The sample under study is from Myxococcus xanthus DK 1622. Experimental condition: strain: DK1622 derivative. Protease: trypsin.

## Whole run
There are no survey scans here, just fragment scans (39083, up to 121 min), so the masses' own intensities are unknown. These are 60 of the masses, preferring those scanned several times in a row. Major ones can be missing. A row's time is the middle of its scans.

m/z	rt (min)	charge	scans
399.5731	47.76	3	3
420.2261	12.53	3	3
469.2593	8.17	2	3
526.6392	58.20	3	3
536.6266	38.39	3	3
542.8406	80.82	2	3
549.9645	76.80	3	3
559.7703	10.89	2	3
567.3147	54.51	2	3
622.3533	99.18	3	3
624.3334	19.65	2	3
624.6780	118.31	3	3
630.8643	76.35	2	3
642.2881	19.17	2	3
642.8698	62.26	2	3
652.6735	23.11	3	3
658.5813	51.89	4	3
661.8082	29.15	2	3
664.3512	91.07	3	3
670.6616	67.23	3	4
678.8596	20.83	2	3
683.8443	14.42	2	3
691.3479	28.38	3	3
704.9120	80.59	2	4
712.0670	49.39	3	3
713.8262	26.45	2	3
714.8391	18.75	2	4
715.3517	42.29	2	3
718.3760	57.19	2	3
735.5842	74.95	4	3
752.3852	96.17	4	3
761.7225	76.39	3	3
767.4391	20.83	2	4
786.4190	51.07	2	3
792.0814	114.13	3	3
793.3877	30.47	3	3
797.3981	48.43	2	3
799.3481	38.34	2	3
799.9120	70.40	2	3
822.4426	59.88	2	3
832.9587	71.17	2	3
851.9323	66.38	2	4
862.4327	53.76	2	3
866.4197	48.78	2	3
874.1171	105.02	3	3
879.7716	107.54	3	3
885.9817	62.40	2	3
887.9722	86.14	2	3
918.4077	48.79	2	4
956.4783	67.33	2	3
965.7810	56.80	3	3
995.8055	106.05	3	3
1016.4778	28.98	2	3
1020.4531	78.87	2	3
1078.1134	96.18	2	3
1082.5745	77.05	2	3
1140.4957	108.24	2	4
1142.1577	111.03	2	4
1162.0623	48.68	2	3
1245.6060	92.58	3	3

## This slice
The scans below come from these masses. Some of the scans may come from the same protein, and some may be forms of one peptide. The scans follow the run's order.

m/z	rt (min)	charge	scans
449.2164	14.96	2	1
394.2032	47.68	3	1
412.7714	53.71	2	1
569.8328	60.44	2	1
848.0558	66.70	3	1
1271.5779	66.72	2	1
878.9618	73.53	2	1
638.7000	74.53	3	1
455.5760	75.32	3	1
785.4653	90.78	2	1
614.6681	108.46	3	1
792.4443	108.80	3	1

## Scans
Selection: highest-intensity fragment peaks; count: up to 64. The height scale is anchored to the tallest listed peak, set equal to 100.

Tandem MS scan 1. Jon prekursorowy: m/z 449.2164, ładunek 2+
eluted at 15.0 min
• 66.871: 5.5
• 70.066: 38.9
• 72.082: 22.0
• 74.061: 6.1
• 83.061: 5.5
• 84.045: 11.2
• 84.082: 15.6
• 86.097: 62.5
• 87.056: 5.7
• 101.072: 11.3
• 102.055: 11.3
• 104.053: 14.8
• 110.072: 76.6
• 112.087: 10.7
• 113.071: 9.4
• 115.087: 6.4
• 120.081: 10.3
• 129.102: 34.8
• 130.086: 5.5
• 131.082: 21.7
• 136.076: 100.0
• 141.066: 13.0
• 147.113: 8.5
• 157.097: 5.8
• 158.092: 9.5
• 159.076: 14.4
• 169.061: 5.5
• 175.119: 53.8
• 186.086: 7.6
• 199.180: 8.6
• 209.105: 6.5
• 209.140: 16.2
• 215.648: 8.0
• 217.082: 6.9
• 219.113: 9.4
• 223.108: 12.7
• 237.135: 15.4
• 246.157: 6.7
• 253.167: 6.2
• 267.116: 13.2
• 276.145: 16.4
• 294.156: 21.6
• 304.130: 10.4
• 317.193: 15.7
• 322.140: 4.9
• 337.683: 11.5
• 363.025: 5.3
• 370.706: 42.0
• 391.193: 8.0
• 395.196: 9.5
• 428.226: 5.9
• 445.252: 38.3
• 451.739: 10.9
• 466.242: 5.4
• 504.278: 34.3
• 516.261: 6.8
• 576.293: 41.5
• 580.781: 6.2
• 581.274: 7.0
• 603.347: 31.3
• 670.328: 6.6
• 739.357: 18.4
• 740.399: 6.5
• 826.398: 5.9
Matches:
* ASYMQAAR - 0.99
Peak annotations: 84.045 is Q-NH3 immonium, 101.072 is Q immonium, 104.053 is M immonium, 112.087 is R-NH3 immonium, 131.082 is a(2), 136.076 is Y immonium, 141.066 is b(2)-H2O, 158.092 is y(1)-NH3, 159.076 is b(2), 175.119 is y(1), 246.157 is y(2), 304.130 is b(3)-H2O, 317.193 is y(3), 322.140 is b(3), 428.226 is y(4)-NH3, 445.252 is y(4), 576.293 is y(5), 739.357 is y(6)

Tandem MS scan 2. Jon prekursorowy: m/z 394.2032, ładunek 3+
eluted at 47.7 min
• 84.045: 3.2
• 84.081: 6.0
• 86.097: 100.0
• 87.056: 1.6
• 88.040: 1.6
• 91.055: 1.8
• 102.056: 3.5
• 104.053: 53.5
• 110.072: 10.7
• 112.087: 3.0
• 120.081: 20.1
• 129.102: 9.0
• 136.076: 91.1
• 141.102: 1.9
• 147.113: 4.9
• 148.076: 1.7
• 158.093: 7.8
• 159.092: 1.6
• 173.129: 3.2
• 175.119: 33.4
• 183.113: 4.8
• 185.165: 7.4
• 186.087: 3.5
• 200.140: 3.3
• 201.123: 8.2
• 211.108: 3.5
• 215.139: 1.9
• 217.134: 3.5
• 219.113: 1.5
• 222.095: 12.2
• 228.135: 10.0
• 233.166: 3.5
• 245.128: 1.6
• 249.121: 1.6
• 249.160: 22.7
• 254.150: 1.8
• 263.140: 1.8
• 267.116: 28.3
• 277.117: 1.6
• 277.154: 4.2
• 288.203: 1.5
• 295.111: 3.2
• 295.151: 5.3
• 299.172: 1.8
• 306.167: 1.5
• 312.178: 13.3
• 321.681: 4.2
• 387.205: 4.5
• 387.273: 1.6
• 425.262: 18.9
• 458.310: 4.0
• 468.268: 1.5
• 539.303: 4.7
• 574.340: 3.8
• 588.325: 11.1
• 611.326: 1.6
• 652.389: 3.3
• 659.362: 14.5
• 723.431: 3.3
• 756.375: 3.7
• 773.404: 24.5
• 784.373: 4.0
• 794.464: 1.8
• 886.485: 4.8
Matches:
* MYLNAYLHR - 0.99
Peak annotations: 86.097 is L/I immonium, 87.056 is N immonium, 104.053 is M immonium, 110.072 is H immonium, 112.087 is R-NH3 immonium, 136.076 is Y immonium, 158.093 is y(1)-NH3, 175.119 is y(1), 186.087 is NA internal, 200.140 is LN-CO internal, 228.135 is LN internal, 249.160 is YL-CO internal, 267.116 is a(2), 277.154 is YL internal, 295.111 is b(2), 295.151 is y(2)-NH3, 299.172 is LNA internal, 312.178 is y(2), 387.205 is y(6)^2, 425.262 is y(3), 588.325 is y(4), 659.362 is y(5), 756.375 is y(6)-NH3, 773.404 is y(6), 886.485 is y(7)

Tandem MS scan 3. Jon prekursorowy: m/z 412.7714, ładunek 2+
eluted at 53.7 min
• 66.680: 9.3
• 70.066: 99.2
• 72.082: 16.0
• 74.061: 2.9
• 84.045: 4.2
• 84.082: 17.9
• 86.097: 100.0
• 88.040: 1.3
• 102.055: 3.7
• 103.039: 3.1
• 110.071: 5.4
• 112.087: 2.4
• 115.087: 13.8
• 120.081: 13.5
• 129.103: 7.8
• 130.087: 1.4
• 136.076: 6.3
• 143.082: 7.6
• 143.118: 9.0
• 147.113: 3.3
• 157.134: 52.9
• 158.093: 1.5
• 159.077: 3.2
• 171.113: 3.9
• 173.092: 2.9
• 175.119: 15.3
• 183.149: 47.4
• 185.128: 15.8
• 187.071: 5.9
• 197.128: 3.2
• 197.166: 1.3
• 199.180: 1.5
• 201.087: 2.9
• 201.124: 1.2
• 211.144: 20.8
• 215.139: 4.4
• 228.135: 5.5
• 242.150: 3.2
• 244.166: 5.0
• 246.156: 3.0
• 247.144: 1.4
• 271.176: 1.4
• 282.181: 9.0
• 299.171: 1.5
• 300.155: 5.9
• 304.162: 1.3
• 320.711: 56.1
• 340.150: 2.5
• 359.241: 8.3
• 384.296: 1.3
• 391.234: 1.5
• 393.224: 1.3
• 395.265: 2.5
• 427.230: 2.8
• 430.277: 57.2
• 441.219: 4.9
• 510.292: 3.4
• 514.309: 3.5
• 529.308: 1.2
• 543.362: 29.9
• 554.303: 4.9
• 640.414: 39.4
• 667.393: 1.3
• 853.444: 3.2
Matches:
* ALPLALAR - 0.70
* AIPIALAR - 0.30
These differ only by I and L, which have the same mass.
Peak annotations (first sequence): 70.066 is P immonium, 86.097 is L/I immonium, 112.087 is R-NH3 immonium, 157.134 is a(2), 158.093 is y(1)-NH3, 175.119 is y(1), 183.149 is LP-CO internal, 185.128 is b(2), 211.144 is LP internal, 246.156 is y(2), 282.181 is b(3), 320.711 is y(6)^2, 359.241 is y(3), 395.265 is b(4), 430.277 is y(4), 543.362 is y(5), 640.414 is y(6)

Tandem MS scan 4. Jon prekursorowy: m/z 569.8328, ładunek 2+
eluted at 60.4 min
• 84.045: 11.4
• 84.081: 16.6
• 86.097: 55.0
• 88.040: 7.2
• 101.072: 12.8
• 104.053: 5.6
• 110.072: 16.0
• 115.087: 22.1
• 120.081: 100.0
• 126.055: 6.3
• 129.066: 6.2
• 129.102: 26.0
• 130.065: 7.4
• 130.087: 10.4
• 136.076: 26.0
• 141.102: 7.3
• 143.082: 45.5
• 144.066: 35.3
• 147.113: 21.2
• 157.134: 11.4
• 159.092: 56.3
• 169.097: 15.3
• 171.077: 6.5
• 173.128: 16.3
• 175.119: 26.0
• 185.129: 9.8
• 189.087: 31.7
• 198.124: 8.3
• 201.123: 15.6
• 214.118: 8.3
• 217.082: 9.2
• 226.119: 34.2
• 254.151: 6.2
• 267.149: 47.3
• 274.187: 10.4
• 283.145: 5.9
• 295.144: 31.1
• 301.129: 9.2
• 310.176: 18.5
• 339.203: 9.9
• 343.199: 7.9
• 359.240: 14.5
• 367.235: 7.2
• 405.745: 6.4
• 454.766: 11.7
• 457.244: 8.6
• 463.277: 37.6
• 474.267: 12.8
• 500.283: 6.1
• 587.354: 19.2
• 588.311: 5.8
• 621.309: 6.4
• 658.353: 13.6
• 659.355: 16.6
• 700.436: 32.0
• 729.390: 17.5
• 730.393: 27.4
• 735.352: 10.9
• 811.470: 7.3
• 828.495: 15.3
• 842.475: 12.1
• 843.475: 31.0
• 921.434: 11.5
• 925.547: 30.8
Matches:
* AAAPQLLDIAR - 0.99
Peak annotations: 84.045 is Q-NH3 immonium, 86.097 is L/I immonium, 88.040 is D immonium, 101.072 is Q immonium, 115.087 is a(2), 143.082 is b(2), 175.119 is y(1), 214.118 is b(3), 339.203 is PQL internal, 359.240 is y(3), 405.745 is y(7)-H2O^2, 454.766 is y(8)-NH3^2, 457.244 is y(4)-NH3, 463.277 is y(8)^2, 474.267 is y(4), 587.354 is y(5), 700.436 is y(6), 811.470 is y(7)-NH3, 828.495 is y(7), 925.547 is y(8)

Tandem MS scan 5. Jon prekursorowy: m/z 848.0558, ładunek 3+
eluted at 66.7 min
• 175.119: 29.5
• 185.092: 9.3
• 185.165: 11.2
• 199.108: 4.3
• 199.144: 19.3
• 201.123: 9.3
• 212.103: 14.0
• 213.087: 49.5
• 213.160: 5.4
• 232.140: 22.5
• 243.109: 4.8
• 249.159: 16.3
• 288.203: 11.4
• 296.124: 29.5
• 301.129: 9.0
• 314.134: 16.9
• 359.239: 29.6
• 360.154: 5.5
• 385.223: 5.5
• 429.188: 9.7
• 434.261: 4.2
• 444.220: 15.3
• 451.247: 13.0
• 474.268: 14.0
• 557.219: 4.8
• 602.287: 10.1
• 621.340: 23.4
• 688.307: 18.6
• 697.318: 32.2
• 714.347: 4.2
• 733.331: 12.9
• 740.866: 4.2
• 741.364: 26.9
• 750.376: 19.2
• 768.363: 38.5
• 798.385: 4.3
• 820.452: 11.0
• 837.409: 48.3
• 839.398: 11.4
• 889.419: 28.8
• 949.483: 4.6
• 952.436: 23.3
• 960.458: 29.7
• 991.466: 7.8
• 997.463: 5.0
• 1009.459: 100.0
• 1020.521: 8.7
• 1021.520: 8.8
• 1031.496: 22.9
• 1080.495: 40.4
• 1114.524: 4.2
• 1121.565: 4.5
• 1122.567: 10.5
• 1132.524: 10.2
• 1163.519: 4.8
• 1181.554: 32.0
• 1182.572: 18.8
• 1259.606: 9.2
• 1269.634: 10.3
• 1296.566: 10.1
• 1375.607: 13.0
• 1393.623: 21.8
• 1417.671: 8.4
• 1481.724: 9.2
Matches:
* VVWNQSTYGNPDTAGDSEFDAIR - 0.99
Peak annotations: 175.119 is y(1), 185.092 is PD-CO internal, 199.144 is b(2), 212.103 is NP internal, 213.087 is PD internal, 243.109 is NQ internal, 288.203 is y(2), 296.124 is PDT-H2O internal, 301.129 is WN internal, 314.134 is PDT internal, 359.239 is y(3), 385.223 is b(3), 429.188 is WNQ internal, 474.268 is y(4), 557.219 is PDTAGD internal, 621.340 is y(5), 688.307 is y(13)-H2O^2, 697.318 is y(13)^2, 750.376 is y(6), 798.385 is b(7)-NH3, 837.409 is y(7), 952.436 is y(8), 960.458 is b(8)-H2O, 1009.459 is y(9), 1080.495 is y(10), 1163.519 is y(11)-H2O, 1181.554 is y(11), 1296.566 is y(12), 1375.607 is y(13)-H2O, 1393.623 is y(13)

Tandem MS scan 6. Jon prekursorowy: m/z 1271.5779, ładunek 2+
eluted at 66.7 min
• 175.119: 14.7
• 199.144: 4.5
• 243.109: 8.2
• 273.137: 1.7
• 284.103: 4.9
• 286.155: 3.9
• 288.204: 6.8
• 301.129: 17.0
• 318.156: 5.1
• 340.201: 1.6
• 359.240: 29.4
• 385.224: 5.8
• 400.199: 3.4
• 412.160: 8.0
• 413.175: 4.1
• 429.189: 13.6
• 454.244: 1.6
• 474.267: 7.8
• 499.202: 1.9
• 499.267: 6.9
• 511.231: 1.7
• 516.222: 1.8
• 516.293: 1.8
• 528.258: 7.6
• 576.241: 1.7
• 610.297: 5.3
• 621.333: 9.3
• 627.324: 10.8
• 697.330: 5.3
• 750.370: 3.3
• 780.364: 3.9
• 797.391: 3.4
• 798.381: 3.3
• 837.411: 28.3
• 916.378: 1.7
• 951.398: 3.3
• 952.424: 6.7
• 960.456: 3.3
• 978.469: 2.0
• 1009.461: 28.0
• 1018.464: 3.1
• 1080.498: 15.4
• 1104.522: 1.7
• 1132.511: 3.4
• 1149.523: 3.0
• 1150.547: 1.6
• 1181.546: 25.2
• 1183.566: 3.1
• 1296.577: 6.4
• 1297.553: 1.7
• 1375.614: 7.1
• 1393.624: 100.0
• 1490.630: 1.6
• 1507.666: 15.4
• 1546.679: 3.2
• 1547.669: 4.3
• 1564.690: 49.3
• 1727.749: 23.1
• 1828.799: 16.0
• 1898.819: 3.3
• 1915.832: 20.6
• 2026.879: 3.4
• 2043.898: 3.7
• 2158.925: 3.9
Same neutral mass as scan 5, in a different charge state and at about the same time. Recurring here: that scan's y(4), y(5), y(7), y(9), y(10), y(11), y(12) and y(13).
Matches:
* VVWNQSTYGNPDTAGDSEFDAIR - 0.99
Peak annotations: 175.119 is y(1), 199.144 is b(2), 243.109 is NQ internal, 273.137 is WN-CO internal, 286.155 is VW internal, 288.204 is y(2), 301.129 is WN internal, 359.240 is y(3), 385.224 is b(3), 400.199 is VWN internal, 429.189 is WNQ internal, 474.267 is y(4), 499.267 is b(4), 516.222 is WNQS internal, 528.258 is VWNQ internal, 610.297 is b(5)-NH3, 621.333 is y(5), 627.324 is b(5), 697.330 is b(6)-NH3, 797.391 is b(7)-H2O, 798.381 is b(7)-NH3, 837.411 is y(7), 960.456 is b(8)-H2O, 978.469 is b(8), 1009.461 is y(9), 1018.464 is b(9)-NH3, 1080.498 is y(10), 1132.511 is b(10)-NH3, 1149.523 is b(10), 1181.546 is y(11), 1296.577 is y(12), 1375.614 is y(13)-H2O, 1393.624 is y(13), 1490.630 is y(14)-NH3, 1507.666 is y(14), 1546.679 is y(15)-H2O, 1547.669 is y(15)-NH3, 1564.690 is y(15), 1727.749 is y(16), 1828.799 is y(17), 1898.819 is y(18)-NH3, 1915.832 is y(18), 2026.879 is y(19)-NH3, 2043.898 is y(19)

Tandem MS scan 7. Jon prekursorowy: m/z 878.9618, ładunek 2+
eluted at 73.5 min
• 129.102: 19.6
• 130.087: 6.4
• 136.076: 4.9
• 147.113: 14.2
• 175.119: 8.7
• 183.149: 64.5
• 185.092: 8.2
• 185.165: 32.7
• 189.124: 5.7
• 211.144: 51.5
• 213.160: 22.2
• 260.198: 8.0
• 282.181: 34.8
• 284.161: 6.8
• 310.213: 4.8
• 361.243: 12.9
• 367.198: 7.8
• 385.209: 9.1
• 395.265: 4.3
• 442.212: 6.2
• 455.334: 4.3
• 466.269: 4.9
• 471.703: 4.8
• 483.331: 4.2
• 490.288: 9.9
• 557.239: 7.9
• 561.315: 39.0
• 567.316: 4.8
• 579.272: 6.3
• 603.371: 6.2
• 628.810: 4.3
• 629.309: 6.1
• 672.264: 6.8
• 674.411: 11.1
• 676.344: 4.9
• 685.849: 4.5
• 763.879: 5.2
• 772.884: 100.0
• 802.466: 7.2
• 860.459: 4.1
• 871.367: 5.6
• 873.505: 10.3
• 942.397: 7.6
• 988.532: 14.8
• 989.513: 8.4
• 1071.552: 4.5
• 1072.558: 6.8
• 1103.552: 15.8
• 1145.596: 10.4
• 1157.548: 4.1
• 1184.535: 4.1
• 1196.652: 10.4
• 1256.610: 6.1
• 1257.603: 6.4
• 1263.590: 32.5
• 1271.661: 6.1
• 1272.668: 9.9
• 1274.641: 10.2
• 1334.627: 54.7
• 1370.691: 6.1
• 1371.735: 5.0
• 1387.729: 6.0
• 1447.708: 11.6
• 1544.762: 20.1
Matches:
* LVPLAC(cam)DDAQALETLK - 0.99
Peak annotations: 129.102 is y(1)-H2O, 130.087 is y(1)-NH3, 147.113 is y(1), 183.149 is PL-CO internal, 185.165 is a(2), 211.144 is PL internal, 213.160 is b(2), 260.198 is y(2), 282.181 is PLA internal, 310.213 is b(3), 361.243 is y(3), 442.212 is PLAC(cam) internal, 490.288 is y(4), 557.239 is PLAC(cam)D internal, 603.371 is y(5), 672.264 is PLAC(cam)DD internal, 674.411 is y(6), 763.879 is y(14)-H2O^2, 772.884 is y(14)^2, 802.466 is y(7), 873.505 is y(8), 988.532 is y(9), 1103.552 is y(10), 1263.590 is y(11), 1334.627 is y(12), 1447.708 is y(13), 1544.762 is y(14)

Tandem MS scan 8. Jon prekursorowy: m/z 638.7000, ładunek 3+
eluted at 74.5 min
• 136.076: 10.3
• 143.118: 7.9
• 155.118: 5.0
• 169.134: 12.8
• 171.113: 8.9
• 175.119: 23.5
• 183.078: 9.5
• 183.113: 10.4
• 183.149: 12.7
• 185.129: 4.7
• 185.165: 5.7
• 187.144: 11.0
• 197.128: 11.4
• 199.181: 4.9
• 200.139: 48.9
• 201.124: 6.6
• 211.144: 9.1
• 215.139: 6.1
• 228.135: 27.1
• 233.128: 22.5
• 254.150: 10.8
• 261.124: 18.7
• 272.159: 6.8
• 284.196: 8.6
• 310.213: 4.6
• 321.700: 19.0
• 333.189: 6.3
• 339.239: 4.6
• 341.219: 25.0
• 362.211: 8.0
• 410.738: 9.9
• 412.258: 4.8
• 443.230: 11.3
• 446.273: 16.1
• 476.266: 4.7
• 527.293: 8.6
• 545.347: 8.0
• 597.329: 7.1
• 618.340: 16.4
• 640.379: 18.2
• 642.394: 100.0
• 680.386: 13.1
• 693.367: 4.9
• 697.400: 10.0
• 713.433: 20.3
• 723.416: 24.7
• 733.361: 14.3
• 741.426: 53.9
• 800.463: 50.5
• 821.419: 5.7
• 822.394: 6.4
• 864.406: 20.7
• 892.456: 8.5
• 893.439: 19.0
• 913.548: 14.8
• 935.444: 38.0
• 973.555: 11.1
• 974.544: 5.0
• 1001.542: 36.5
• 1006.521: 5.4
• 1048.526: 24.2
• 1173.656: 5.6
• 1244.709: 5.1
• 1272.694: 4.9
Matches:
* RQELLTPYLSAPVITGR - 0.99
Peak annotations: 136.076 is Y immonium, 169.134 is PV-CO internal, 175.119 is y(1), 183.113 is LS-H2O internal, 187.144 is LT-CO internal, 197.128 is PV internal, 201.124 is LS internal, 215.139 is LT internal, 233.128 is PY-CO internal, 254.150 is LSA-H2O internal, 261.124 is PY internal, 272.159 is LSA internal, 310.213 is PVI internal, 321.700 is y(6)^2, 333.189 is y(3), 362.211 is b(6)-H2O^2, 410.738 is b(7)-H2O^2, 446.273 is y(4), 527.293 is b(4), 640.379 is b(5), 642.394 is y(6), 713.433 is y(7), 723.416 is b(6)-H2O, 741.426 is b(6), 800.463 is y(8), 913.548 is y(9), 1001.542 is b(8), 1173.656 is y(11), 1244.709 is a(11), 1272.694 is b(11)

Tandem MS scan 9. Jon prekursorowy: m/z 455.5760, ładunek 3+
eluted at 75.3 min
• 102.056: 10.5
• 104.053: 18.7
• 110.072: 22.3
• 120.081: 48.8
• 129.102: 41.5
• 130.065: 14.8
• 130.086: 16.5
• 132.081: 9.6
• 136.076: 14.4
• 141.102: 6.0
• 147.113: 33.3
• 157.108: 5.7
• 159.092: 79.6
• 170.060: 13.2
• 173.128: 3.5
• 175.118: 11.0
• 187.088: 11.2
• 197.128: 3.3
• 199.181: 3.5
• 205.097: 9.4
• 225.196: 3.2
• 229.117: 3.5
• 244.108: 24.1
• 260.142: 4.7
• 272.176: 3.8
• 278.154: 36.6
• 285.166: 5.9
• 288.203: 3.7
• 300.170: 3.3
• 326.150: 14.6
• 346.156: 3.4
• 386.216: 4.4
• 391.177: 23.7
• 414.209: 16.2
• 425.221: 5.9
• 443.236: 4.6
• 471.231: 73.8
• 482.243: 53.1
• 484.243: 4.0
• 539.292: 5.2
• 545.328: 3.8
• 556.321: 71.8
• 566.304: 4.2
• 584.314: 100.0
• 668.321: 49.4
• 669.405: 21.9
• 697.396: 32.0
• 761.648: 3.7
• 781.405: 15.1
Matches:
* RQEGLLWGFMK - 0.99
Peak annotations: 102.056 is E immonium, 104.053 is M immonium, 120.081 is F immonium, 129.102 is y(1)-H2O, 130.086 is y(1)-NH3, 147.113 is y(1), 159.092 is W immonium, 205.097 is GF internal, 244.108 is WG internal, 260.142 is y(2)-H2O, 272.176 is LW-CO internal, 278.154 is y(2), 285.166 is b(2), 300.170 is LW internal, 326.150 is y(5)-NH3^2, 386.216 is a(3), 391.177 is WGF internal, 414.209 is b(3), 425.221 is y(3), 443.236 is a(4), 471.231 is b(4), 482.243 is y(4), 556.321 is a(5), 566.304 is b(5)-H2O, 584.314 is b(5), 668.321 is y(5), 669.405 is a(6), 697.396 is b(6), 781.405 is y(6)

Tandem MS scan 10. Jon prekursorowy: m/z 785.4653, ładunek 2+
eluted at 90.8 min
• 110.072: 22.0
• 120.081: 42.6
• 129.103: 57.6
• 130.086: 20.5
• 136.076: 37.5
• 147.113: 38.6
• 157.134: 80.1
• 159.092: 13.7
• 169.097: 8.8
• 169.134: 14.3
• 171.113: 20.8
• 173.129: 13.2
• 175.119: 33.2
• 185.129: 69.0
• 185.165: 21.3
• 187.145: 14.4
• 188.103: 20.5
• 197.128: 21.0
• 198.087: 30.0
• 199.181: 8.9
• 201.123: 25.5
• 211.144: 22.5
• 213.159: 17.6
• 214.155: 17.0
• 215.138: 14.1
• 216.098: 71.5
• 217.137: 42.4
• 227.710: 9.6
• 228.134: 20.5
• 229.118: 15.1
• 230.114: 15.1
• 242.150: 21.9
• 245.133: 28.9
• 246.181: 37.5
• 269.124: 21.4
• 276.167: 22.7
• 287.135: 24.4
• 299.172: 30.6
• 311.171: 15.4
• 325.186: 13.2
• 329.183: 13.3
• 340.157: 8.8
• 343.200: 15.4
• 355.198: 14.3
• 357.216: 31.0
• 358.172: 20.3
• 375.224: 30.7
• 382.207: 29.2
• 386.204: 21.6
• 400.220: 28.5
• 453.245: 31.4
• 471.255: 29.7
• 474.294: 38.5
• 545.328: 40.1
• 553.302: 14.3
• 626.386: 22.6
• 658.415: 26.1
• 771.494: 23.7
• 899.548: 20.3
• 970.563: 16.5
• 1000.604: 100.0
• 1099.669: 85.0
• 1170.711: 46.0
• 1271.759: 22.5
Matches:
* ALNTAVTQLLAVEVK - 0.99
Peak annotations: 129.103 is y(1)-H2O, 130.086 is y(1)-NH3, 147.113 is y(1), 157.134 is a(2), 171.113 is AV internal, 173.129 is VT-CO internal, 185.129 is b(2), 188.103 is NT-CO internal, 198.087 is NT-H2O internal, 201.123 is VT internal, 214.155 is QL-CO internal, 216.098 is NT internal, 228.134 is LN internal, 229.118 is VE internal, 230.114 is TQ internal, 242.150 is QL internal, 246.181 is y(2), 269.124 is NTA-H2O internal, 287.135 is NTA internal, 299.172 is b(3), 311.171 is LNT-H2O internal, 325.186 is TQL-H2O internal, 329.183 is LNT internal, 343.200 is TQL internal, 357.216 is y(3)-H2O, 375.224 is y(3), 382.207 is b(4)-H2O, 386.204 is NTAV internal, 400.220 is b(4), 453.245 is b(5)-H2O, 471.255 is b(5), 474.294 is y(4), 545.328 is y(5), 553.302 is b(6)-NH3, 658.415 is y(6), 771.494 is y(7), 899.548 is y(8), 1000.604 is y(9), 1099.669 is y(10), 1170.711 is y(11), 1271.759 is y(12)

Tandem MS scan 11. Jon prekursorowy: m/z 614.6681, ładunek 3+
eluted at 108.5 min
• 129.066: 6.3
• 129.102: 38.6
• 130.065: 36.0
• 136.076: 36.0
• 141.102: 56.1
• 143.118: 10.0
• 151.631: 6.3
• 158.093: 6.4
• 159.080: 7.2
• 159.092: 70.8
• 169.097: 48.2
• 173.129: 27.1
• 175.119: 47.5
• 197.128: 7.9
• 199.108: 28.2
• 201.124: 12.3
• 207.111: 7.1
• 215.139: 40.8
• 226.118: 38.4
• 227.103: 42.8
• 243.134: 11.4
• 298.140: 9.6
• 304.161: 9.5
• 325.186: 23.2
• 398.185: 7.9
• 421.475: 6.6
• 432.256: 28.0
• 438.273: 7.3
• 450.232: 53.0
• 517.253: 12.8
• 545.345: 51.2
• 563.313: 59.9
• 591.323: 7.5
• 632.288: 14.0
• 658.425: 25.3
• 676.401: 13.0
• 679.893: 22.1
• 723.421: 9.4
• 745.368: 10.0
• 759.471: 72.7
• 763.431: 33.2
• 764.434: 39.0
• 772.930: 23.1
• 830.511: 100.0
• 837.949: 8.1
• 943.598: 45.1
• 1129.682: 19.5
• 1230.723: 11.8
Matches:
* APEWGATWLATLLKER - 0.99
Peak annotations: 129.066 is GA internal, 141.102 is a(2), 158.093 is y(1)-NH3, 159.092 is W immonium, 169.097 is b(2), 175.119 is y(1), 197.128 is TL-H2O internal, 199.108 is PE-CO internal, 215.139 is TL internal, 227.103 is PE internal, 298.140 is b(3), 304.161 is y(2), 432.256 is y(3), 545.345 is y(4), 658.425 is y(5), 679.893 is y(12)^2, 759.471 is y(6), 772.930 is y(13)^2, 830.511 is y(7), 943.598 is y(8), 1129.682 is y(9), 1230.723 is y(10)
Likely interfering peptide: EIPQVLGGLGISILSTSR (3+), giving 243.134 is b(2), 450.232 is y(4), 563.313 is y(5), 676.401 is y(6), 763.431 is y(7)

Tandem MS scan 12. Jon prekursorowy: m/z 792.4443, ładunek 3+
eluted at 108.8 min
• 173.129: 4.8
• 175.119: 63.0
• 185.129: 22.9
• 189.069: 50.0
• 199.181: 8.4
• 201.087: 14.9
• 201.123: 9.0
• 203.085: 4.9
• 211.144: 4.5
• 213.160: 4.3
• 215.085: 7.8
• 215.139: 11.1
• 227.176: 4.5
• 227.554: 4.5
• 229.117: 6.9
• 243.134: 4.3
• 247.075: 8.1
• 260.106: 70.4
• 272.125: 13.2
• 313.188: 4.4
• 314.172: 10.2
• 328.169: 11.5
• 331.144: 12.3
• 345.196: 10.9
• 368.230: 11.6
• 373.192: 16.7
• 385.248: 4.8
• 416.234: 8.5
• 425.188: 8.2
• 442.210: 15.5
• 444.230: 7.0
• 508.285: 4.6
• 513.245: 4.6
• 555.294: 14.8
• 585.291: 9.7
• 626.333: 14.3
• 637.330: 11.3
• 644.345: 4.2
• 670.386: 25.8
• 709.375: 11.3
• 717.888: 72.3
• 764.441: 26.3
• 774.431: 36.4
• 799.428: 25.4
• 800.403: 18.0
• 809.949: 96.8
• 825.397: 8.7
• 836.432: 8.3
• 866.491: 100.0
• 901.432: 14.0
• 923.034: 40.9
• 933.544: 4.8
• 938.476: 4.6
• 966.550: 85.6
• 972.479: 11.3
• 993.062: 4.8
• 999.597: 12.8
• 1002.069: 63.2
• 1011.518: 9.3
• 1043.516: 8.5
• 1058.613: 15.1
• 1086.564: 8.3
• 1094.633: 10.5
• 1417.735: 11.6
Matches:
* GMALASLLAIPGLRPDEPALVDR - 0.99
Peak annotations: 173.129 is SL-CO internal, 175.119 is y(1), 185.129 is AL internal, 189.069 is b(2), 199.181 is LL-CO internal, 201.123 is SL internal, 203.085 is MA internal, 211.144 is IP internal, 213.160 is LV internal, 227.176 is LL internal, 260.106 is b(3), 345.196 is a(4), 373.192 is b(4), 416.234 is a(5), 444.230 is b(5), 513.245 is b(6)-H2O, 626.333 is b(7)-H2O, 644.345 is b(7), 670.386 is y(6), 709.375 is y(13)-NH3^2, 717.888 is y(13)^2, 774.431 is y(14)^2, 799.428 is y(7), 809.949 is y(15)^2, 866.491 is y(16)^2, 923.034 is y(17)^2, 966.550 is y(18)^2, 993.062 is y(19)-H2O^2, 1002.069 is y(19)^2, 1011.518 is y(9), 1058.613 is y(20)^2, 1417.735 is y(13)-NH3

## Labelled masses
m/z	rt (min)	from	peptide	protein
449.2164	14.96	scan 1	ASYMQAAR	HEAT repeat domain-containing protein (Q1CW01)
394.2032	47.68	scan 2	MYLNAYLHR	HEAT repeat domain-containing protein (Q1CW01)
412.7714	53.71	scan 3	ALPLALAR (I or L uncertain)	HEAT repeat domain-containing protein (Q1CW01)
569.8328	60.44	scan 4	AAAPQLLDIAR	HEAT repeat domain-containing protein (Q1CW01)
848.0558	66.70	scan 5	VVWNQSTYGNPDTAGDSEFDAIR	Peptidase M10 metallopeptidase domain-containing protein (Q1D8X9)
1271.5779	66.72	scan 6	VVWNQSTYGNPDTAGDSEFDAIR	Peptidase M10 metallopeptidase domain-containing protein (Q1D8X9)
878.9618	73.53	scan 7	LVPLAC(cam)DDAQALETLK	HEAT repeat domain-containing protein (Q1CW01)
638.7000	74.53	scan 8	RQELLTPYLSAPVITGR	HEAT repeat domain-containing protein (Q1CW01)
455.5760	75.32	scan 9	RQEGLLWGFMK	HEAT repeat domain-containing protein (Q1CW01)
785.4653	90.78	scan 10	ALNTAVTQLLAVEVK	HEAT repeat domain-containing protein (Q1CW01)
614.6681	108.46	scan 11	APEWGATWLATLLKER	HEAT repeat domain-containing protein (Q1CW01)
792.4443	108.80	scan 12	GMALASLLAIPGLRPDEPALVDR	HEAT repeat domain-containing protein (Q1CW01)

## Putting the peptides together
- Scans 1, 2, 3, 4, 7, 8, 9, 10, 11 and 12: 10 peptides of HEAT repeat domain-containing protein (MXAN_7309, Q1CW01). These scans cover residues 111-126, 133-143, 226-234, 440-470, 533-548, 567-577, 732-748, 1052-1066 and 1069-1076 of its 1214 residues.